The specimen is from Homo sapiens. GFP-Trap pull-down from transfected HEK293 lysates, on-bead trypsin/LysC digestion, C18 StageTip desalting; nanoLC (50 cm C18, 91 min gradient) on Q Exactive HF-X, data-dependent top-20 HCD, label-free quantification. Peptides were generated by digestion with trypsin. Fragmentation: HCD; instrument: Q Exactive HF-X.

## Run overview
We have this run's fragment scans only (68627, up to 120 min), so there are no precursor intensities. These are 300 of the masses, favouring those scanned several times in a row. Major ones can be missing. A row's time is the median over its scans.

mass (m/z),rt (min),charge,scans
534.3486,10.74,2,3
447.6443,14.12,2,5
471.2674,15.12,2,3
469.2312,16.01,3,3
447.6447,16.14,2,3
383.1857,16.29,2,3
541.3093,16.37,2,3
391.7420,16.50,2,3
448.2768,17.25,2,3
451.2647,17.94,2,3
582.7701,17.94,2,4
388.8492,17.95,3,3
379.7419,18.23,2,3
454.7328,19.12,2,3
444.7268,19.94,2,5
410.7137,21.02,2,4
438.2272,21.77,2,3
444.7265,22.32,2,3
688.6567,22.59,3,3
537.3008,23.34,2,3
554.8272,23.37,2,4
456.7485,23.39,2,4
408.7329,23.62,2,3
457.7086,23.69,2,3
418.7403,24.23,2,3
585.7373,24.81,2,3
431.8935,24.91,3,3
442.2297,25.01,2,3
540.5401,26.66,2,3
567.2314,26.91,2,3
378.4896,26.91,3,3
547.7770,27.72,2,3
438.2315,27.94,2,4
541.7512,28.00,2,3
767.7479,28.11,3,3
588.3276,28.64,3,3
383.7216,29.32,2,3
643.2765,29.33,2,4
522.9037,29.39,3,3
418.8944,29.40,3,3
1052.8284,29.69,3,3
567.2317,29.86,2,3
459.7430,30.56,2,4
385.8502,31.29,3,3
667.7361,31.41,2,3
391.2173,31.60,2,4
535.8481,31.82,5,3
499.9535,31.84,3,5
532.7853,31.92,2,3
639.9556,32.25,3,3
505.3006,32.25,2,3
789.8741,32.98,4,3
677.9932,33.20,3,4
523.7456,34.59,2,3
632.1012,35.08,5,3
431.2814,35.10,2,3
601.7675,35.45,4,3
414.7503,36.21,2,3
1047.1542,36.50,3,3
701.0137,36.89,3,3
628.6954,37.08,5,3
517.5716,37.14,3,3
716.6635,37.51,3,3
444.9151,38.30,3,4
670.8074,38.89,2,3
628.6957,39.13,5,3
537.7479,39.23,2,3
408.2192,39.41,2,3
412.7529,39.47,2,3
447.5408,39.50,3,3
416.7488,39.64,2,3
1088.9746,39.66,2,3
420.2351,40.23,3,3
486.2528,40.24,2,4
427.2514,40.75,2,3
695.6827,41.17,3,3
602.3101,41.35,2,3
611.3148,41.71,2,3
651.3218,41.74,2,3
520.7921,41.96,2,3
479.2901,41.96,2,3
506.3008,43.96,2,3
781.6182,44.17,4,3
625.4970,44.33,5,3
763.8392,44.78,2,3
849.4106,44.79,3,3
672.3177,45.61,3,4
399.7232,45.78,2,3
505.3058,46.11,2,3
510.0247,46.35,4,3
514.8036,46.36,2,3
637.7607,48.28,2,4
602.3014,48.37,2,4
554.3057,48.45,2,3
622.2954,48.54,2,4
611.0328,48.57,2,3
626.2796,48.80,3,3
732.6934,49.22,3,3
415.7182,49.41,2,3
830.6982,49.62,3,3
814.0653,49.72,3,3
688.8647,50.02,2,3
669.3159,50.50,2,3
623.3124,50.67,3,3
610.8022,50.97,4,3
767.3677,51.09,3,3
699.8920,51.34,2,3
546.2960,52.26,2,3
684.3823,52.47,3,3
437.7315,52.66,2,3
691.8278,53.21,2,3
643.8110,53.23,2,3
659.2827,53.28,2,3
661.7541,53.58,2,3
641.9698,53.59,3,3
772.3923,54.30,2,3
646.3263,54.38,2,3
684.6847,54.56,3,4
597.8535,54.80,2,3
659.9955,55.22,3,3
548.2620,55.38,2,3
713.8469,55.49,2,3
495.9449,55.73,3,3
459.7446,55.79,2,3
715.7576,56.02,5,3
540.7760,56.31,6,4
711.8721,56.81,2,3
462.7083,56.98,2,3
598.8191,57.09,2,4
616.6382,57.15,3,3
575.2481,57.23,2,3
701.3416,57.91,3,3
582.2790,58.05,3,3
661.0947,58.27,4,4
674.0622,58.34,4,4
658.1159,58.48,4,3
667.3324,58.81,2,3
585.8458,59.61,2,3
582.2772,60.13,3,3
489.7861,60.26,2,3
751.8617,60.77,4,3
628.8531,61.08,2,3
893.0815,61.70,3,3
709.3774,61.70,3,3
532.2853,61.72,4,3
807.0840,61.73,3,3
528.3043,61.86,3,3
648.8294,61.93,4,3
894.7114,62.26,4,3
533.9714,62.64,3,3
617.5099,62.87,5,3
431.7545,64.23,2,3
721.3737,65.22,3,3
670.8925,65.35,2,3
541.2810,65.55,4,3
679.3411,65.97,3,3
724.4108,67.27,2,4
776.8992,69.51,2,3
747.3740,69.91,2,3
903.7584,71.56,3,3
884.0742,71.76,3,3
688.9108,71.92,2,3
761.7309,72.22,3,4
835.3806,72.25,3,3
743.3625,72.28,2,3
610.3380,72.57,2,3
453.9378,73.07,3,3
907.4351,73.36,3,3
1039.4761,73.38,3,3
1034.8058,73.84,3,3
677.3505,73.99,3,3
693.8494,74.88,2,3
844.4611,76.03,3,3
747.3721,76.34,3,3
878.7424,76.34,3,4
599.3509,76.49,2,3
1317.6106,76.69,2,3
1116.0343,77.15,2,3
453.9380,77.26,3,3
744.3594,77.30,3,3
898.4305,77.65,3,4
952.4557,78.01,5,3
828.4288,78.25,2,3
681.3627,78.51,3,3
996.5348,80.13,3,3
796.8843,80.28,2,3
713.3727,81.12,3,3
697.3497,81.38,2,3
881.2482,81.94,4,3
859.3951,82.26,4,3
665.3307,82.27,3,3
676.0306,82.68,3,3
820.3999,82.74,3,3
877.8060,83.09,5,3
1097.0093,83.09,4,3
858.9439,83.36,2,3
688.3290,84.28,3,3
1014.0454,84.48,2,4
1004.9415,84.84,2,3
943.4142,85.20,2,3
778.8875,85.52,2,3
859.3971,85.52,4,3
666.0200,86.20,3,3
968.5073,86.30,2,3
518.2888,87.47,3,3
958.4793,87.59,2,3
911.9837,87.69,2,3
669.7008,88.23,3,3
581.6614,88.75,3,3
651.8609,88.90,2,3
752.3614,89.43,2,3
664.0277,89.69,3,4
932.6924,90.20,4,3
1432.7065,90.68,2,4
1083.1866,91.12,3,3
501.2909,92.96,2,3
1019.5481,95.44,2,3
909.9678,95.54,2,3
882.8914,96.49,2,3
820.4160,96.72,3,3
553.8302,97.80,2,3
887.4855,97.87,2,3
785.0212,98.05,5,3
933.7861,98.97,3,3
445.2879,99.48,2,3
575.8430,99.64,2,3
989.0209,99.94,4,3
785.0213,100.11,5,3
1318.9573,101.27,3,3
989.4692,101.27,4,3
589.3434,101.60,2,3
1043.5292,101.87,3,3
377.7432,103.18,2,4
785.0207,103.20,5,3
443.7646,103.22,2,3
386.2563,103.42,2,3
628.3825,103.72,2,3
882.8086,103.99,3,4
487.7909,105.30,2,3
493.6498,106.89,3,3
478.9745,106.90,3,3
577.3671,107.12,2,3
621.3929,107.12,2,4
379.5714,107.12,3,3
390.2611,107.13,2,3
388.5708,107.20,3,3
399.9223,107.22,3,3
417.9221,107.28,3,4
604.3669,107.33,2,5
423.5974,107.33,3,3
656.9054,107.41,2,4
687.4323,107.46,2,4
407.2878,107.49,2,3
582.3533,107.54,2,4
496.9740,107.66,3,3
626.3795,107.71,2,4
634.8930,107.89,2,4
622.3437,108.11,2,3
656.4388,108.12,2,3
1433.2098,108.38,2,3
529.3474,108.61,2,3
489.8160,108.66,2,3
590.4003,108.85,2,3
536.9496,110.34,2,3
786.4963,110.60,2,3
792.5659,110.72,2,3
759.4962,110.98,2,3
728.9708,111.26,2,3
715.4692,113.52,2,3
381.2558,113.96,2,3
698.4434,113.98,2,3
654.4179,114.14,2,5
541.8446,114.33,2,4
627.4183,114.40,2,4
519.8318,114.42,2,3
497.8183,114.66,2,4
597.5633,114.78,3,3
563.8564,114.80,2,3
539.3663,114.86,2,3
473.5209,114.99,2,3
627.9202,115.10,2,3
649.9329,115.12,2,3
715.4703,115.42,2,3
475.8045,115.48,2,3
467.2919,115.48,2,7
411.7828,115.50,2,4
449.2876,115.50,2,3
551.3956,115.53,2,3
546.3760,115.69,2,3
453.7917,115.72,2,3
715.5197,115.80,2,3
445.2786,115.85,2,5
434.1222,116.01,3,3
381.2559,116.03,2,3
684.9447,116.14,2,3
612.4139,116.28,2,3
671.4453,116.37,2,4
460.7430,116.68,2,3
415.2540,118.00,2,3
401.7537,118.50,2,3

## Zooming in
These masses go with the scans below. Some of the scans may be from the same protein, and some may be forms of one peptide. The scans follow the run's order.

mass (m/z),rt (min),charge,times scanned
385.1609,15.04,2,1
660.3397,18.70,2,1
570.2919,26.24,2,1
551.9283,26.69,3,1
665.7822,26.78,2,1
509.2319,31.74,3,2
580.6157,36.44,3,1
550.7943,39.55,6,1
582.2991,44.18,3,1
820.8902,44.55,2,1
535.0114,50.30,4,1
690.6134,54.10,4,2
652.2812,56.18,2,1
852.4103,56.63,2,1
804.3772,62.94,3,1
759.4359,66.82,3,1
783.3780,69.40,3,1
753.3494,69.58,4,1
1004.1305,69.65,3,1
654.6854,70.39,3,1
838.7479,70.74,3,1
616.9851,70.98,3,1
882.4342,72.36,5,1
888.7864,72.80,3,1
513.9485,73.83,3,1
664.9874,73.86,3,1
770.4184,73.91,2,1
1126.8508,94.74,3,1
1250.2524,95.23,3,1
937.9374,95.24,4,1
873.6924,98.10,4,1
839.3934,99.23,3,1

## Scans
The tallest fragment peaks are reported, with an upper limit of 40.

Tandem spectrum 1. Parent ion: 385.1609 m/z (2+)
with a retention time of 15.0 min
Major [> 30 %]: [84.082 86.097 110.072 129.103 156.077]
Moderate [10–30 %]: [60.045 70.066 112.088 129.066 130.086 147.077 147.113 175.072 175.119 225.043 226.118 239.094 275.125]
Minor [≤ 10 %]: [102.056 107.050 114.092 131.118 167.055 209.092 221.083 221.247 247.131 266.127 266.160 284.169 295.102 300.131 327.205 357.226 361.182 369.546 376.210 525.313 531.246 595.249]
Annotated peaks: 175.119 y1 | 147.077 a2 | 175.072 b2 | 112.088 immonium R-17 | 60.045 a1 | 361.182 y3 | 595.249 y5
Best match: SSSM[Oxidation]ADR
Confidence: 90%

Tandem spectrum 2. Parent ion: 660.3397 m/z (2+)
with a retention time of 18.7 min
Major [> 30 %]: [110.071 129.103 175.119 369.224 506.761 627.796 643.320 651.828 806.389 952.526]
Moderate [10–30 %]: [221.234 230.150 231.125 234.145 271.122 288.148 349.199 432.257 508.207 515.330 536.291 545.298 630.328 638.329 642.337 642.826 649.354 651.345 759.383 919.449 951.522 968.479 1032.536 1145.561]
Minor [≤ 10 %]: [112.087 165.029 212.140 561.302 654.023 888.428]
Annotated peaks: 651.828 precursor-17^2 | 175.119 y1 | 271.122 b2-17 | 1032.536 y8 | 651.345 precursor-18^2 | 432.257 y3 | 1145.561 b9 | 288.148 b2 | 759.383 b6 | 919.449 y7 | 112.087 immonium R-17 | 561.302 y4 | 888.428 b7
Best match: MRLTQEEKER
Confidence: 99%

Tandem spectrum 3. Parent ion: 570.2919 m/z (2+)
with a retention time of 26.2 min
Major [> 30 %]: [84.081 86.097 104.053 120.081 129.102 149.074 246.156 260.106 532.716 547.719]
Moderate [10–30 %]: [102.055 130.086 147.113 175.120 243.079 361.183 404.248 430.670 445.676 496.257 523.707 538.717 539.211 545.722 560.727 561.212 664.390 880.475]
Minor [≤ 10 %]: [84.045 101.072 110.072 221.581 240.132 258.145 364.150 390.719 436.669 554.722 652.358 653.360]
Annotated peaks: 104.053 immonium M | 129.102 y1-18 | 84.081 immonium K-17 | 86.097 immonium L/I | 260.106 b2 | 120.081 immonium F | 880.475 y7 | 147.113 y1 | 130.086 y1-17 | 243.079 b2-17 | 102.055 immonium E | 496.257 y8-17^2 | 404.248 y3 | 364.150 SEF internal | 84.045 immonium E-18 | 101.072 immonium Q | 258.145 y2-18
Best match: MQSEFIKEK
Confidence: 99%

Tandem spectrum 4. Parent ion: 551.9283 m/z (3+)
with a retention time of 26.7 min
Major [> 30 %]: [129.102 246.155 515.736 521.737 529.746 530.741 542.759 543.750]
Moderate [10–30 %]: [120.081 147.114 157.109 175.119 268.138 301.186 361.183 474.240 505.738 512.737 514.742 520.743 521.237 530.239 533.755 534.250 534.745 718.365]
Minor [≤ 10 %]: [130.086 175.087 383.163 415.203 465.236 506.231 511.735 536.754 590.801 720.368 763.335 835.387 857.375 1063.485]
Annotated peaks: 129.102 y1-18 | 301.186 y3 | 120.081 immonium F | 147.114 y1 | 718.365 y7 | 130.086 y1-17 | 415.203 y8-18^2 | 763.335 y13^2 | 1063.485 y10
Best match: KFWETDESSKDGPK
Confidence: 90%

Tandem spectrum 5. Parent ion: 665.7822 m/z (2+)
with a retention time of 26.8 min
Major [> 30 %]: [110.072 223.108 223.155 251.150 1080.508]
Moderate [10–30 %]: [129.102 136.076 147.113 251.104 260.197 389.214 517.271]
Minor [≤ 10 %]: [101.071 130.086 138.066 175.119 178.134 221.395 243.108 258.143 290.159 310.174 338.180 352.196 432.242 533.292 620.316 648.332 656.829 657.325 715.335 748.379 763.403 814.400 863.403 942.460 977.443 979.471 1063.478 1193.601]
Annotated peaks: 223.108 a2 | 136.076 immonium Y | 251.104 b2 | 147.113 y1 | 129.102 y1-18 | 260.197 y2 | 101.071 immonium Q | 130.086 y1-17 | 620.316 y6 | 977.443 y9 | 863.403 y8 | 748.379 y7 | 432.242 y4 | 533.292 y5
Best match: SYCNDQSTGDIK
Confidence: 99%

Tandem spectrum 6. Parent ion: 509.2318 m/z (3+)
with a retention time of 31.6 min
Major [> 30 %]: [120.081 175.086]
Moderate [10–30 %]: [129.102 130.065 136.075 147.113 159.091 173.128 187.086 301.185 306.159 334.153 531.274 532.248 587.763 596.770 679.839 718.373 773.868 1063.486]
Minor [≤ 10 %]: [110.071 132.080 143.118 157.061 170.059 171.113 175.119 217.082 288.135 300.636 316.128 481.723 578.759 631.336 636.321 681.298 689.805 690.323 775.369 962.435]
Compared with scan 4, the neutral mass is about 128.09 Da lighter. Shared peaks include scan 4's y1, y3, y7 and y10.
Annotated peaks: 120.081 immonium F | 306.159 a2 | 587.763 y11-18^2 | 129.102 y1-18 | 596.770 y11^2 | 301.185 y3 | 159.091 immonium W | 718.373 y7 | 532.248 y10^2 | 1063.486 y10 | 334.153 b2 | 147.113 y1 | 316.128 WE internal | 962.435 y9 | 481.723 y9^2 | 288.135 WE-28 internal | 631.336 y6 | 689.805 y12^2 | 217.082 TD internal
Best match: FWETDESSKDGPK
Confidence: 99%

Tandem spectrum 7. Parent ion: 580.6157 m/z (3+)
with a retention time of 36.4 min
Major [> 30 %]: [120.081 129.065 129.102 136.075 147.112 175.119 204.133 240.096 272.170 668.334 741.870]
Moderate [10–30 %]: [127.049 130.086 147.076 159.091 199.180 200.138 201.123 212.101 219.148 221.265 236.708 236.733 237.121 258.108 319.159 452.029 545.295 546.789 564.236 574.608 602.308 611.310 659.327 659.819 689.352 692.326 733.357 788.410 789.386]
Annotated peaks: 120.081 immonium F | 129.102 y1-18 | 741.870 y12^2 | 240.096 b2-18 | 204.133 y2 | 668.334 y11^2 | 147.112 y1 | 611.310 y10^2 | 130.086 y1-17 | 546.789 y9^2 | 258.108 b2 | 733.357 y12-17^2 | 319.159 y3 | 602.308 y10-18^2 | 659.327 y11-18^2 | 659.819 y11-17^2 | 574.608 precursor-18^3
Best match: EQFNEFRDLNKDGK
Confidence: 99%

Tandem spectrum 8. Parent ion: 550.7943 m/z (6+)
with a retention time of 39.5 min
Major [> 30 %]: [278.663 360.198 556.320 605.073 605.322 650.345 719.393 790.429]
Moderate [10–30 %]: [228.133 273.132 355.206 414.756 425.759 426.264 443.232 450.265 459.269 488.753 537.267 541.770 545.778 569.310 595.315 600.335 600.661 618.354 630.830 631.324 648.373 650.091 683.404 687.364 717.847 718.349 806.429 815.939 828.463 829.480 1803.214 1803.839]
Annotated peaks: 360.198 y4 | 556.320 y6 | 278.663 y6^2 | 806.429 b21^3 | 459.269 y5 | 648.373 b11^2
Best match: KPRS[Phospho]PPRALVLPHIASHHQVDPTEPVGGAR
Confidence: 45%

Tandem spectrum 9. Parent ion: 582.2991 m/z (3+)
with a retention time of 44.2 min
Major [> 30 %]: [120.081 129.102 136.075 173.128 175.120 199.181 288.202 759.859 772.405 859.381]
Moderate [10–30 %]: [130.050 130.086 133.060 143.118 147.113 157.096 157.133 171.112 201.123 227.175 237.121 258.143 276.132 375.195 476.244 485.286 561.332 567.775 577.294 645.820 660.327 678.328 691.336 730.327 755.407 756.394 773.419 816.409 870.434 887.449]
Annotated peaks: 129.102 y1-18 | 859.381 b7 | 773.419 y6 | 147.113 y1 | 730.327 b6 | 755.407 y6-18 | 130.086 y1-17 | 756.394 y6-17 | 258.143 y2-18
Best match: RDELSEEINNLREK
Confidence: 90%
Close rivals: ILTERGYSFTTTAER, probability 5%
More than one sequence is compatible with the scan.

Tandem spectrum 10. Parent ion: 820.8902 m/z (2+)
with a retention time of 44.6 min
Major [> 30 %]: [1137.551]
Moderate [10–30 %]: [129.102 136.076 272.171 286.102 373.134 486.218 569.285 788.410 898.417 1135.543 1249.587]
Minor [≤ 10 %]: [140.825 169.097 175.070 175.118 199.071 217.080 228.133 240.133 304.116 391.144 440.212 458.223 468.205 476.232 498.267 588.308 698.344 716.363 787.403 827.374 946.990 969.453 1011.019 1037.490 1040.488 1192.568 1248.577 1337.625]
Annotated peaks: 1137.551 y11 | 569.285 y11^2 | 373.134 b4-18 | 272.171 y2 | 286.102 b3-18 | 898.417 y8 | 486.218 b5-18 | 969.453 y9 | 175.118 y1 | 391.144 b4 | 175.070 b2 | 304.116 b3 | 476.232 y9-18^2 | 498.267 y4 | 240.133 PAA internal | 827.374 y7 | 169.097 PA internal | 199.071 SE-18 internal | 1040.488 y10 | 698.344 y6 | 217.080 SE internal | 440.212 PAAAE internal
Best match: SSESLPAAAEEAPEPR
Confidence: 99%

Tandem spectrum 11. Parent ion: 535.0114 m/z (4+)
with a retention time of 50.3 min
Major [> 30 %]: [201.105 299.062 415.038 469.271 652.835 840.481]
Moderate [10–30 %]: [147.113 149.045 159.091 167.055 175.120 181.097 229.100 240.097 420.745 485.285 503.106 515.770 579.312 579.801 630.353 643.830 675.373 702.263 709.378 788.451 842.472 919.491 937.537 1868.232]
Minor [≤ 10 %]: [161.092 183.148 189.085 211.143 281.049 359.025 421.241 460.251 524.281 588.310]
Annotated peaks: 652.835 y10^2 | 175.120 y1 | 159.091 immonium W | 643.830 y10-18^2 | 579.801 y9-17^2 | 579.312 y9-18^2 | 709.378 y11^2 | 675.373 y5 | 788.451 y6 | 919.491 y7 | 515.770 y8-17^2 | 702.263 b6-18 | 189.085 b2 | 460.251 y7^2 | 161.092 a2 | 588.310 y9^2 | 524.281 y8^2
Best match: TSEESWIEQQMLEDKKR
Confidence: 99%

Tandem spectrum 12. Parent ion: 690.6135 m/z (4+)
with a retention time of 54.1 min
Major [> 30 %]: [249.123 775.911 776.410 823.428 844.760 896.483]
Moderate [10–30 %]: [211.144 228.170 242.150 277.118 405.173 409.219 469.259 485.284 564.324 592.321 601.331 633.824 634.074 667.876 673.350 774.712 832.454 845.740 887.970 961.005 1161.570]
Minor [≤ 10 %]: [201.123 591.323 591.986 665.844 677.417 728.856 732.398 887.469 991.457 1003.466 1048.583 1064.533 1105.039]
Annotated peaks: 844.760 y21^3 | 211.144 b2-17 | 228.170 b2 | 634.074 y21^4 isotope | 633.824 y21^4 | 774.712 y19^3 | 1161.570 y19^2 | 887.469 y22^3 | 1105.039 y18^2 | 991.457 y16^2 | 665.844 y22^4
Best match: VKPLLQVSRQEEEMM[Oxidation]AKEEELVK
Confidence: 30%
Close rivals: VKPLLQVSRQEEEM[Oxidation]MAKEEELVK, probability 25%
Too few site-determining ions to place the modification firmly.

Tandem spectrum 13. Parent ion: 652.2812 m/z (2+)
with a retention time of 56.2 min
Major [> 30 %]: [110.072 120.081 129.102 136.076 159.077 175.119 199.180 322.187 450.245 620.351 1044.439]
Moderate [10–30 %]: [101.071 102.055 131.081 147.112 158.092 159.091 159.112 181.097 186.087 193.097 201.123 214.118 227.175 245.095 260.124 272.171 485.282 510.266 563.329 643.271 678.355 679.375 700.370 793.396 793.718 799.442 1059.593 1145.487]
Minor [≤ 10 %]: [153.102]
Annotated peaks: 120.081 immonium F | 159.077 b2 | 175.119 y1 | 1044.439 y9 | 131.081 a2 | 158.092 y1-17 | 1145.487 y10 | 643.271 precursor-18^2 | 260.124 b3 | 102.055 immonium E
Best match: GTTECSGCFRSR
Confidence: 85%
Probable co-eluting peptide: PM[Oxidation]FIVNTNVPR, charge 2, m/z 652.34; its peaks: 245.095 b2 | 272.171 y2 | 485.282 y4 | 700.370 y6 | 799.442 y7 | 1059.593 y9

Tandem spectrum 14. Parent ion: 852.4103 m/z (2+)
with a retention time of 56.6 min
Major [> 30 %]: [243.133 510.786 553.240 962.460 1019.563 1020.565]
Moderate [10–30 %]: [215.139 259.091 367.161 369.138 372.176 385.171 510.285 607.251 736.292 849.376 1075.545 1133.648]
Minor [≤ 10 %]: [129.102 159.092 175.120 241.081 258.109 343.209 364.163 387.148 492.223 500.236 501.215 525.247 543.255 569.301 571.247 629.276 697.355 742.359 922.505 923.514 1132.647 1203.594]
Annotated peaks: 962.460 y8 | 243.133 b2 | 849.376 y7 | 215.139 a2 | 736.292 y6 | 1075.545 y9 | 607.251 y5 | 372.176 b3 | 369.138 EEQ-18 internal | 629.276 b5 | 387.148 EEQ internal | 742.359 b6 | 492.223 y4 | 501.215 b4 | 364.163 y3 | 129.102 y1-18 | 1203.594 y10 | 500.236 EEQI internal
Best match: LEEEQIILEDQNCK
Confidence: 99%

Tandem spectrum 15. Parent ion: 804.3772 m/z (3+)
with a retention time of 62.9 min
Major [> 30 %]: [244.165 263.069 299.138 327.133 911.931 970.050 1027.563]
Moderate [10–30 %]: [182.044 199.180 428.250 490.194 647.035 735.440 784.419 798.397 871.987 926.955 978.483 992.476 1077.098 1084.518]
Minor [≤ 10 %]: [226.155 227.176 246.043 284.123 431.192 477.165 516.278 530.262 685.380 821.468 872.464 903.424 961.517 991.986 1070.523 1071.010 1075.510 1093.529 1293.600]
Annotated peaks: 299.138 a2 | 911.931 y16^2 | 327.133 b2 | 490.194 b3 | 516.278 y5 | 284.123 PAD internal | 903.424 y16-17^2 | 431.192 PADF internal | 530.262 PADFV internal | 872.464 y8 | 1293.600 y11
Best match: YYYVPADFVEYEKNNPGSQK
Confidence: 90%

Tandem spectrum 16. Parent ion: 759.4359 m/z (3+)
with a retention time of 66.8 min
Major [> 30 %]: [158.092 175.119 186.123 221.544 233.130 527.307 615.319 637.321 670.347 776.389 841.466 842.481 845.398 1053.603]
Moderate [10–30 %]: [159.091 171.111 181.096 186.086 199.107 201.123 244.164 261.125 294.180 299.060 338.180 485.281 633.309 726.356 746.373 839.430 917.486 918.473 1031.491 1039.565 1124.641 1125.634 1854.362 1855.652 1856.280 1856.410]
Annotated peaks: 1053.603 y10 | 527.307 y10^2 | 841.466 b8 | 186.123 a2 | 244.164 y4^2 | 1039.565 b10 | 1124.641 y11
Best match: NVKDGLITPTIAPNGAQVLQVK
Confidence: 60%

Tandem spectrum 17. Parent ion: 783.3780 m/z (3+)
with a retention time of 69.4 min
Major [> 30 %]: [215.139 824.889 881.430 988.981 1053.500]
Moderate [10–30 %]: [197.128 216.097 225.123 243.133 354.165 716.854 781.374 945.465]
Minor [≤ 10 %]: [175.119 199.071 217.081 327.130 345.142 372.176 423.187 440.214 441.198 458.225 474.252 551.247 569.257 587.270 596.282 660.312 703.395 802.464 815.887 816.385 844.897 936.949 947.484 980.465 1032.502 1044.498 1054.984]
Annotated peaks: 824.889 y14^2 | 881.430 y15^2 | 215.139 a2 | 988.981 y17^2 | 1053.500 y18^2 | 225.123 b2-18 | 243.133 b2 | 781.374 y13^2 | 354.165 b3-18 | 716.854 y12^2 | 945.465 y16^2 | 216.097 SQ internal | 660.312 y11^2 | 936.949 y16-17^2 | 441.198 b4-18 | 474.252 y8^2 | 327.130 ESQ-18 internal | 569.257 b5-18 | 217.081 ES internal | 1044.498 y9-18 | 199.071 ES-18 internal | 175.119 y1 | 372.176 b3 | 816.385 y7-18 | 458.225 LESQ internal | 345.142 ESQ internal | 980.465 y17-17^2 | 947.484 y8 | 587.270 b5 | 596.282 y10^2 | 815.887 y14-18^2
Best match: ELESQISELQEDLESERASR
Confidence: 99%

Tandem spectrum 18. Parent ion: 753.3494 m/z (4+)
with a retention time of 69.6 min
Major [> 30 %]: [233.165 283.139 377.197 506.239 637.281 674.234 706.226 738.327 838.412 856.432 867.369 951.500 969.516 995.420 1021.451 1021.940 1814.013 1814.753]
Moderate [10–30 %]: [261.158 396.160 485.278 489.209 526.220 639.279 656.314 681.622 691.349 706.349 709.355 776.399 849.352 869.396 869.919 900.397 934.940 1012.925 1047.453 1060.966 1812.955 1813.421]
Annotated peaks: 738.327 y6 | 506.239 y4 | 233.165 a2 | 637.281 y5 | 867.369 y7 | 969.516 b9 | 1021.451 y17^2 | 856.432 b8 | 951.500 b9-18 | 377.197 y3 | 838.412 b8-18 | 995.420 y8 | 283.139 PGQ internal | 261.158 b2 | 489.209 y4-17 | 934.940 b17^2 | 1012.925 y17-17^2 | 849.352 y7-18 | 656.314 b6 | 396.160 SNGH internal
Best match: FLSNGHVTIPGQQDKDMFQETMEAMR
Confidence: 90%

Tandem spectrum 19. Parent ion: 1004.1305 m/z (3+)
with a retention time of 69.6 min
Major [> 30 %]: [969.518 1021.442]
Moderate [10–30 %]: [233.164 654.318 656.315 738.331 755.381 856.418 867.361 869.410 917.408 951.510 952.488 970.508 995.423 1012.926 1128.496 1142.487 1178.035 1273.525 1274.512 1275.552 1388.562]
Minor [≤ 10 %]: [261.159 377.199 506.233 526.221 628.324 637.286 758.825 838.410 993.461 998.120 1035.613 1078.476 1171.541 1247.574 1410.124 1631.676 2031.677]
Same neutral mass as scan 18, in a different charge state and at about the same time. Shared peaks include that scan's b9, y3, y4, y5, y6, y7, y8 and y17^2.
Annotated peaks: 1021.442 y17^2 | 969.518 b9 | 1142.487 y9 | 1388.562 y11 | 755.381 b7 | 995.423 y8 | 951.510 b9-18 | 656.315 b6 | 1273.525 y10 | 1128.496 y19^2 | 1012.926 y17-17^2 | 233.164 a2 | 856.418 b8 | 738.331 y6 | 1178.035 y20^2 | 867.361 y7 | 952.488 b9-17 | 917.408 y24^3 | 869.410 b16^2 | 654.318 PGQQDK internal | 998.120 precursor-18^3 | 261.159 b2 | 526.221 PGQQD internal | 1631.676 y13 | 637.286 y5 | 377.199 y3 | 1410.124 b25-17^2 | 838.410 b8-18 | 506.233 y4 | 758.825 y12^2
Best match: FLSNGHVTIPGQQDKDMFQETMEAMR
Confidence: 99%

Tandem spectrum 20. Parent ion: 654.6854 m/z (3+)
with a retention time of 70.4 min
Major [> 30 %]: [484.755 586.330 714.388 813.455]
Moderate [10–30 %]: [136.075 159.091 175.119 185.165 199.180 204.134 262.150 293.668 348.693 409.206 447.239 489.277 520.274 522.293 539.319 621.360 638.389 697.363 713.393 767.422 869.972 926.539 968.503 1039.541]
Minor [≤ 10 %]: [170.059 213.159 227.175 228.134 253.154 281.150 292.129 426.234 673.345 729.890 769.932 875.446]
Annotated peaks: 185.165 a2 | 136.075 immonium Y | 159.091 immonium W | 175.119 y1 | 262.150 y2 | 213.159 b2 | 673.345 y12^2 | 875.446 y15^2 | 729.890 y13^2
Best match: LVYQIIEDAGNKGIWSR
Confidence: 90%

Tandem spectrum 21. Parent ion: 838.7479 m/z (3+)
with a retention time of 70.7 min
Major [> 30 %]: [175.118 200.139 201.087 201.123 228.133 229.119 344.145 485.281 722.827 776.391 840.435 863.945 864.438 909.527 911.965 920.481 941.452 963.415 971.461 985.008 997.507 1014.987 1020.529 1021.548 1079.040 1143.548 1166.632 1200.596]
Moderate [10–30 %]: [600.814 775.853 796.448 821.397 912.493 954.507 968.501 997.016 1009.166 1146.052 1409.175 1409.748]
Annotated peaks: 344.145 b3 | 201.123 a2 | 1020.529 y18^2 | 175.118 y1 | 911.965 y16-17^2 | 985.008 y17^2 | 863.945 y15^2 | 920.481 y16^2 | 229.119 b2 | 1143.548 y20^2 | 909.527 y7 | 796.448 y6 | 1409.748 y12
Best match: VEDMAELTCLNEASVLHNLKER
Confidence: 90%

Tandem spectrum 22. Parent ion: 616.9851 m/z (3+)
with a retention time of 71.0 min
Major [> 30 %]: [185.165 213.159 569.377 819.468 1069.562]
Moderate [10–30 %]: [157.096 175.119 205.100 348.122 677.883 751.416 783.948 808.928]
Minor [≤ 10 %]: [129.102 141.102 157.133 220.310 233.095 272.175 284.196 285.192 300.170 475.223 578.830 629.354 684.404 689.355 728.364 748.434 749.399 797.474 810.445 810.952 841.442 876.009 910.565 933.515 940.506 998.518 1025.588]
Annotated peaks: 677.883 y13^2 | 205.100 a2 | 808.928 y15^2 | 175.119 y1 | 751.416 y14^2 | 348.122 b3 | 233.095 b2 | 578.830 y11^2 | 629.354 y12^2
Best match: TMDFPTPAAAFRSPLAR
Confidence: 90%

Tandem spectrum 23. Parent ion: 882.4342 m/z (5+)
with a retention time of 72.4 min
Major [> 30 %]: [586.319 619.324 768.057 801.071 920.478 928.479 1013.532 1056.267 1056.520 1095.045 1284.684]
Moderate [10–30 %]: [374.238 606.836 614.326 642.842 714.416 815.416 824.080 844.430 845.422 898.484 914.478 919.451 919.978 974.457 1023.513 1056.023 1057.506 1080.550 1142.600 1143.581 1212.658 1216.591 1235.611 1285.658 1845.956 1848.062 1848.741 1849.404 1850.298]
Annotated peaks: none
Best match: unknown

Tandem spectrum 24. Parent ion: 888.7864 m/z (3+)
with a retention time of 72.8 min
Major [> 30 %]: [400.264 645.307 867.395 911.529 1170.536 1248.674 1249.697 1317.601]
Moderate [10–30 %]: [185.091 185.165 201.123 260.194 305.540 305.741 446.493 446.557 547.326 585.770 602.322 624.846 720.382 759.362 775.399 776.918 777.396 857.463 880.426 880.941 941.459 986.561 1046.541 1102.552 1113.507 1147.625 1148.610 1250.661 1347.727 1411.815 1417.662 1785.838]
Annotated peaks: 1248.674 y10 | 1170.536 b11 | 1317.601 b12 | 1113.507 b10 | 1147.625 y9 | 624.846 y10^2 | 547.326 y4 | 585.770 b11^2 | 941.459 b8 | 759.362 b14^2 | 185.165 a2 | 1347.727 y11 | 260.194 y2
Best match: IVDRIDNDGDGFVTTEELKTWIK
Confidence: 90%

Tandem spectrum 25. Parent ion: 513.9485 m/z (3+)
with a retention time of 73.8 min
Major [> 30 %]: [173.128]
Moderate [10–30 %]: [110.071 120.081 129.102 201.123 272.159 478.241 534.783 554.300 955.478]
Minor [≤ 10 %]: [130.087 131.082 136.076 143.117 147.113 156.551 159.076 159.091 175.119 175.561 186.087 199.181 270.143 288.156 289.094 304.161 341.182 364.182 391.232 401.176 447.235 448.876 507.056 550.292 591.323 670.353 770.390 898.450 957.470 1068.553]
Annotated peaks: 173.128 a2 | 955.478 y8 | 201.123 b2 | 272.159 LSA internal | 478.241 y8^2 | 534.783 y9^2 | 554.300 y4 | 110.071 immonium H | 175.119 y1 | 770.390 y6 | 159.076 SA internal | 1068.553 y9 | 131.082 SA-28 internal | 304.161 y2 | 341.182 b4-18 | 288.156 b3 | 670.353 y12^2 | 289.094 GQC internal | 270.143 b3-18 | 898.450 y7 | 186.087 GQ internal | 591.323 y10^2
Best match: SLSALIGQCIHIER
Confidence: 99%

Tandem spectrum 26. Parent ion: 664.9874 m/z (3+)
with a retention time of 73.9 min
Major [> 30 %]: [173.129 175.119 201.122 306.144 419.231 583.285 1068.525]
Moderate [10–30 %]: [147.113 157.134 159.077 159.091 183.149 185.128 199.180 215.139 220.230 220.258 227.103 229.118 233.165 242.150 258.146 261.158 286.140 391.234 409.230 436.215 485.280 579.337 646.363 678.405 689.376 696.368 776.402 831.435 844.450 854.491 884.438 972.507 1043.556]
Annotated peaks: 583.285 y5 | 175.119 y1 | 1068.525 y10 | 159.077 b2 | 436.215 y4 | 696.368 y6
Best match: SASSASSLFSPSSTLFSSSR
Confidence: 90%

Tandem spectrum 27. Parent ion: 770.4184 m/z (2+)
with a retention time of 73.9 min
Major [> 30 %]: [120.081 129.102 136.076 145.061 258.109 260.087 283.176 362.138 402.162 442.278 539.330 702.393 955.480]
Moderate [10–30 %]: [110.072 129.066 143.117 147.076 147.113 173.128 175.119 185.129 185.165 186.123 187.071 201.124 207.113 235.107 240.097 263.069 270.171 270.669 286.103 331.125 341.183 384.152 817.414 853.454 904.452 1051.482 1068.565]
Same neutral mass as scan 25, at another charge and at about the same time. Shared peaks include that scan's b2, y1, y8 and y9.
Annotated peaks: 955.480 y8 | 175.119 y1 | 1068.565 y9 | 201.124 b2 | 173.128 a2 | 110.072 immonium H | 341.183 b4-18
Best match: SLSALIGQCIHIER
Confidence: 90%

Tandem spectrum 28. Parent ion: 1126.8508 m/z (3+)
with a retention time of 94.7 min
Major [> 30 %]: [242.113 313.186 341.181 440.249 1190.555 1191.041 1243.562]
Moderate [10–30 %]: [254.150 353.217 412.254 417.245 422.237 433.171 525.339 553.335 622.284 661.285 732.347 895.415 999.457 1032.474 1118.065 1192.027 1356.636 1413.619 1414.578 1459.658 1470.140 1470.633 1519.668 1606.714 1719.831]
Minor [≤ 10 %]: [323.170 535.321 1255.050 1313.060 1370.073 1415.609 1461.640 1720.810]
Annotated peaks: 1243.562 y10 | 440.249 b5 | 341.181 b4 | 313.186 a4 | 1190.555 y20^2 | 242.113 b3 | 1413.619 y24^2 | 1470.633 y25^2 isotope | 999.457 b10 | 553.335 b6 | 417.245 y3 | 1459.658 y12 | 1606.714 y13 | 433.171 PGYD internal | 412.254 a5 | 732.347 y6 | 1032.474 y8 | 895.415 y7 | 1470.140 y25^2 | 254.150 PGV internal | 622.284 y10^2 | 1719.831 y14 | 525.339 a6 | 1356.636 y11 | 422.237 b5-18 | 1519.668 y26^2 | 353.217 PGVV internal | 1461.640 y25-17^2 | 1370.073 y23^2 | 535.321 b6-18 | 323.170 b4-18 | 1415.609 b26-17^2 | 1255.050 y21^2
Best match: SPGVVISDDEPGYDLDLFCIPNHYAEDLER
Confidence: 99%

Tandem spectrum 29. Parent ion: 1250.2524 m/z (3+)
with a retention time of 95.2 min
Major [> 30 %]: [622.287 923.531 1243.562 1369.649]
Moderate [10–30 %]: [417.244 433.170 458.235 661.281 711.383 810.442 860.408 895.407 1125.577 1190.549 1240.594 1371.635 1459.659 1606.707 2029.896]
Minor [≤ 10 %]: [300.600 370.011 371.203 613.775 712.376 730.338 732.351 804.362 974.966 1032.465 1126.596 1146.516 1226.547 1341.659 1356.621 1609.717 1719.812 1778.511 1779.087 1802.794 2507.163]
Relative to scan 28, the neutral mass is about 370.20 Da heavier. The peaks in common include that scan's y7, y8, y10, y10^2, y12, y13, y14 and y20^2. Shifted by that mass: scan 28's b4 to 711.383 (b7 here), b5 to 810.442 (b8 here), b6 to 923.531 (b9 here), b10 to 1369.649 (b13 here).
Annotated peaks: 1243.562 y10 | 1369.649 b13 | 923.531 b9 | 622.287 y10^2 | 661.281 PGYDLD internal | 810.442 b8 | 1459.659 y12 | 1240.594 b12 | 417.244 y3 | 860.408 y14^2 | 1190.549 y20^2 | 711.383 b7 | 2029.896 b19 | 895.407 y7 | 433.170 PGYD internal | 458.235 b4 | 1606.707 y13 | 1125.577 b11 | 1032.465 y8 | 371.203 b3 | 732.351 y6 | 1146.516 y9 | 1226.547 y10-17 | 1341.659 a13 | 1719.812 y14 | 730.338 y12^2 | 613.775 y10-17^2
Best match: [Acetyl]-ATRSPGVVISDDEPGYDLDLFCIPNHYAEDLER
Confidence: 99%

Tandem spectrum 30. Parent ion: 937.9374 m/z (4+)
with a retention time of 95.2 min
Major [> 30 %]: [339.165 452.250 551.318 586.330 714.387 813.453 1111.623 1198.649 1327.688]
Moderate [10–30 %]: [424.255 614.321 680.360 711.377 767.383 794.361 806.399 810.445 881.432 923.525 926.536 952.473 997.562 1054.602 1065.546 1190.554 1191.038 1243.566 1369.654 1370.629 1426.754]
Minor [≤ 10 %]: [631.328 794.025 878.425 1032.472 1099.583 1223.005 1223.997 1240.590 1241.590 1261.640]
Same neutral mass as scan 29, at another charge and at about the same time. The peaks in common include scan 29's b7, b8, b9, b13, y8, y10 and y20^2.
Annotated peaks: 810.445 b8 | 711.377 b7 | 1190.554 y20^2 | 1243.566 y10 | 923.525 b9 | 1369.654 b13 | 1032.472 y8
Best match: [Acetyl]-ATRSPGVVISDDEPGYDLDLFCIPNHYAEDLER
Confidence: 60%

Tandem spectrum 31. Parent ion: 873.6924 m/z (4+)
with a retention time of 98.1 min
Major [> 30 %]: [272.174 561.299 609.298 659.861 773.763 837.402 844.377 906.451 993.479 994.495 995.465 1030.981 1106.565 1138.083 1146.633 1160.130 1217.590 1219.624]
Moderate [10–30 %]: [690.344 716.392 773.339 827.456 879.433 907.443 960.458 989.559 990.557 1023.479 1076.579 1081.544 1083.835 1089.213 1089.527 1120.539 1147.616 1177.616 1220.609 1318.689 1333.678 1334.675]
Annotated peaks: 1217.590 y10 | 1030.981 y18^2 | 1106.565 b30^3 | 1138.083 b21^2 | 561.299 y5 | 837.402 y7 | 995.465 y17^2 | 659.861 b12^2 | 609.298 y10^2 | 690.344 y6 | 1023.479 y8 | 716.392 b13^2 | 1120.539 y9 | 990.557 b9 isotope | 1318.689 b12 | 989.559 b9 | 1177.616 b22-18^2 | 1089.213 y29^3
Best match: LLADLLHNVSQNIAAETRAEDPPWFEGLESR
Confidence: 90%

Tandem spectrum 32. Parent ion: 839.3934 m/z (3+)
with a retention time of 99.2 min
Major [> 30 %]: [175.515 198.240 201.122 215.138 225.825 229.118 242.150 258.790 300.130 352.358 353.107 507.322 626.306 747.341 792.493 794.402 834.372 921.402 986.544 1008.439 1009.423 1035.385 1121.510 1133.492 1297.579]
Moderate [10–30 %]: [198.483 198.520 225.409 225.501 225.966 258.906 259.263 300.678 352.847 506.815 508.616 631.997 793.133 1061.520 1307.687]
Annotated peaks: 747.341 y7 | 1008.439 y10 | 921.402 y9 | 834.372 y8 | 1121.510 y11 | 1133.492 b12
Best match: SESGGLGVSMVEYVLSSSPGDSCLR
Confidence: 90%

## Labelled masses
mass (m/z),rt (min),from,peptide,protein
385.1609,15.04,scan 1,SSSM[Oxidation]ADR,BAG2
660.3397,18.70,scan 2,MRLTQEEKER,PEG10
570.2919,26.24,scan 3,MQSEFIKEK,DNAAF2
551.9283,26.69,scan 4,KFWETDESSKDGPK,PUM1
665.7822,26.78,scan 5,SYCNDQSTGDIK,HPRT1
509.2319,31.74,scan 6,FWETDESSKDGPK,PUM1
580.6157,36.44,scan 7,EQFNEFRDLNKDGK,RCN1
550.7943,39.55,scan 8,KPRS[Phospho]PPRALVLPHIASHHQVDPTEPVGGAR (only a guess),"PEG10, if the peptide is right"
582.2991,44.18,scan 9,RDELSEEINNLREK,PEG10
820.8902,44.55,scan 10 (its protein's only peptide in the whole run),SSESLPAAAEEAPEPR,RECQL4 (rests on one peptide)
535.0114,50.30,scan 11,TSEESWIEQQMLEDKKR,OTUD5
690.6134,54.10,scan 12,VKPLLQVSRQEEEMM[Oxidation]AKEEELVK (only a guess),"MYH9, if the peptide is right"
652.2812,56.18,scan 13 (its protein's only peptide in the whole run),GTTECSGCFRSR,SEMA3G (rests on one peptide)
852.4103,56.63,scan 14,LEEEQIILEDQNCK,MYH9
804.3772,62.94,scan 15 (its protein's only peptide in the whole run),YYYVPADFVEYEKNNPGSQK,PHKB (rests on one peptide)
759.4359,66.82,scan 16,NVKDGLITPTIAPNGAQVLQVK (uncertain),"PEG10, if the peptide is right"
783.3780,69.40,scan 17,ELESQISELQEDLESERASR,MYH9
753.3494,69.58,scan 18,FLSNGHVTIPGQQDKDMFQETMEAMR,MYH9
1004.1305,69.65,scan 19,FLSNGHVTIPGQQDKDMFQETMEAMR,MYH9
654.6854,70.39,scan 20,LVYQIIEDAGNKGIWSR,POLR3F
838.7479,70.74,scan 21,VEDMAELTCLNEASVLHNLKER,MYH9
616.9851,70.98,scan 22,TMDFPTPAAAFRSPLAR,NFU1
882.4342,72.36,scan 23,unlabelled,-
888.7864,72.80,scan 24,IVDRIDNDGDGFVTTEELKTWIK,RCN1
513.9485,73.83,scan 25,SLSALIGQCIHIER,PEG10
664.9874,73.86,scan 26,SASSASSLFSPSSTLFSSSR,PUM1
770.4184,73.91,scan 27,SLSALIGQCIHIER,PEG10
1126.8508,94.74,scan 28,SPGVVISDDEPGYDLDLFCIPNHYAEDLER,HPRT1
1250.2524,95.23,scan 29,[Acetyl]-ATRSPGVVISDDEPGYDLDLFCIPNHYAEDLER,HPRT1
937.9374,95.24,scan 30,[Acetyl]-ATRSPGVVISDDEPGYDLDLFCIPNHYAEDLER (uncertain),"HPRT1, if the peptide is right"
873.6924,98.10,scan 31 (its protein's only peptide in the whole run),LLADLLHNVSQNIAAETRAEDPPWFEGLESR,DFFB (rests on one peptide)
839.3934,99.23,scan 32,SESGGLGVSMVEYVLSSSPGDSCLR,PUM1

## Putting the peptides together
- Scans 2, 9, 25 and 27: 3 peptides of Retrotransposon-derived protein PEG10 (PEG10, Q86TG7). These scans cover residues 6-19, 226-239 and 279-288 of its 708 residues. Scans 8 and 16 may belong here too.
- Scans 4, 6, 26 and 32: 4 peptides of Pumilio homolog 1 (PUM1, Q14671). These scans cover residues 151-164, 212-236 and 797-816 of its 1186 residues.
- Scans 5, 28 and 29: 3 peptides of Hypoxanthine-guanine phosphoribosyltransferase (HPRT1, P00492). These scans cover residues 2-34 and 104-115 of its 218 residues. Scan 30 may belong here too.
- Scans 7 and 24: 2 peptides of Reticulocalbin-1 (RCN1, Q15293). These scans cover residues 87-109 and 250-263 of its 331 residues.
- Scans 14, 17, 18, 19 and 21: 4 peptides of Myosin-9 (MYH9, P35579). These scans cover residues 83-104, 302-327, 976-989 and 1108-1127 of its 1960 residues. Scan 12 may belong here too.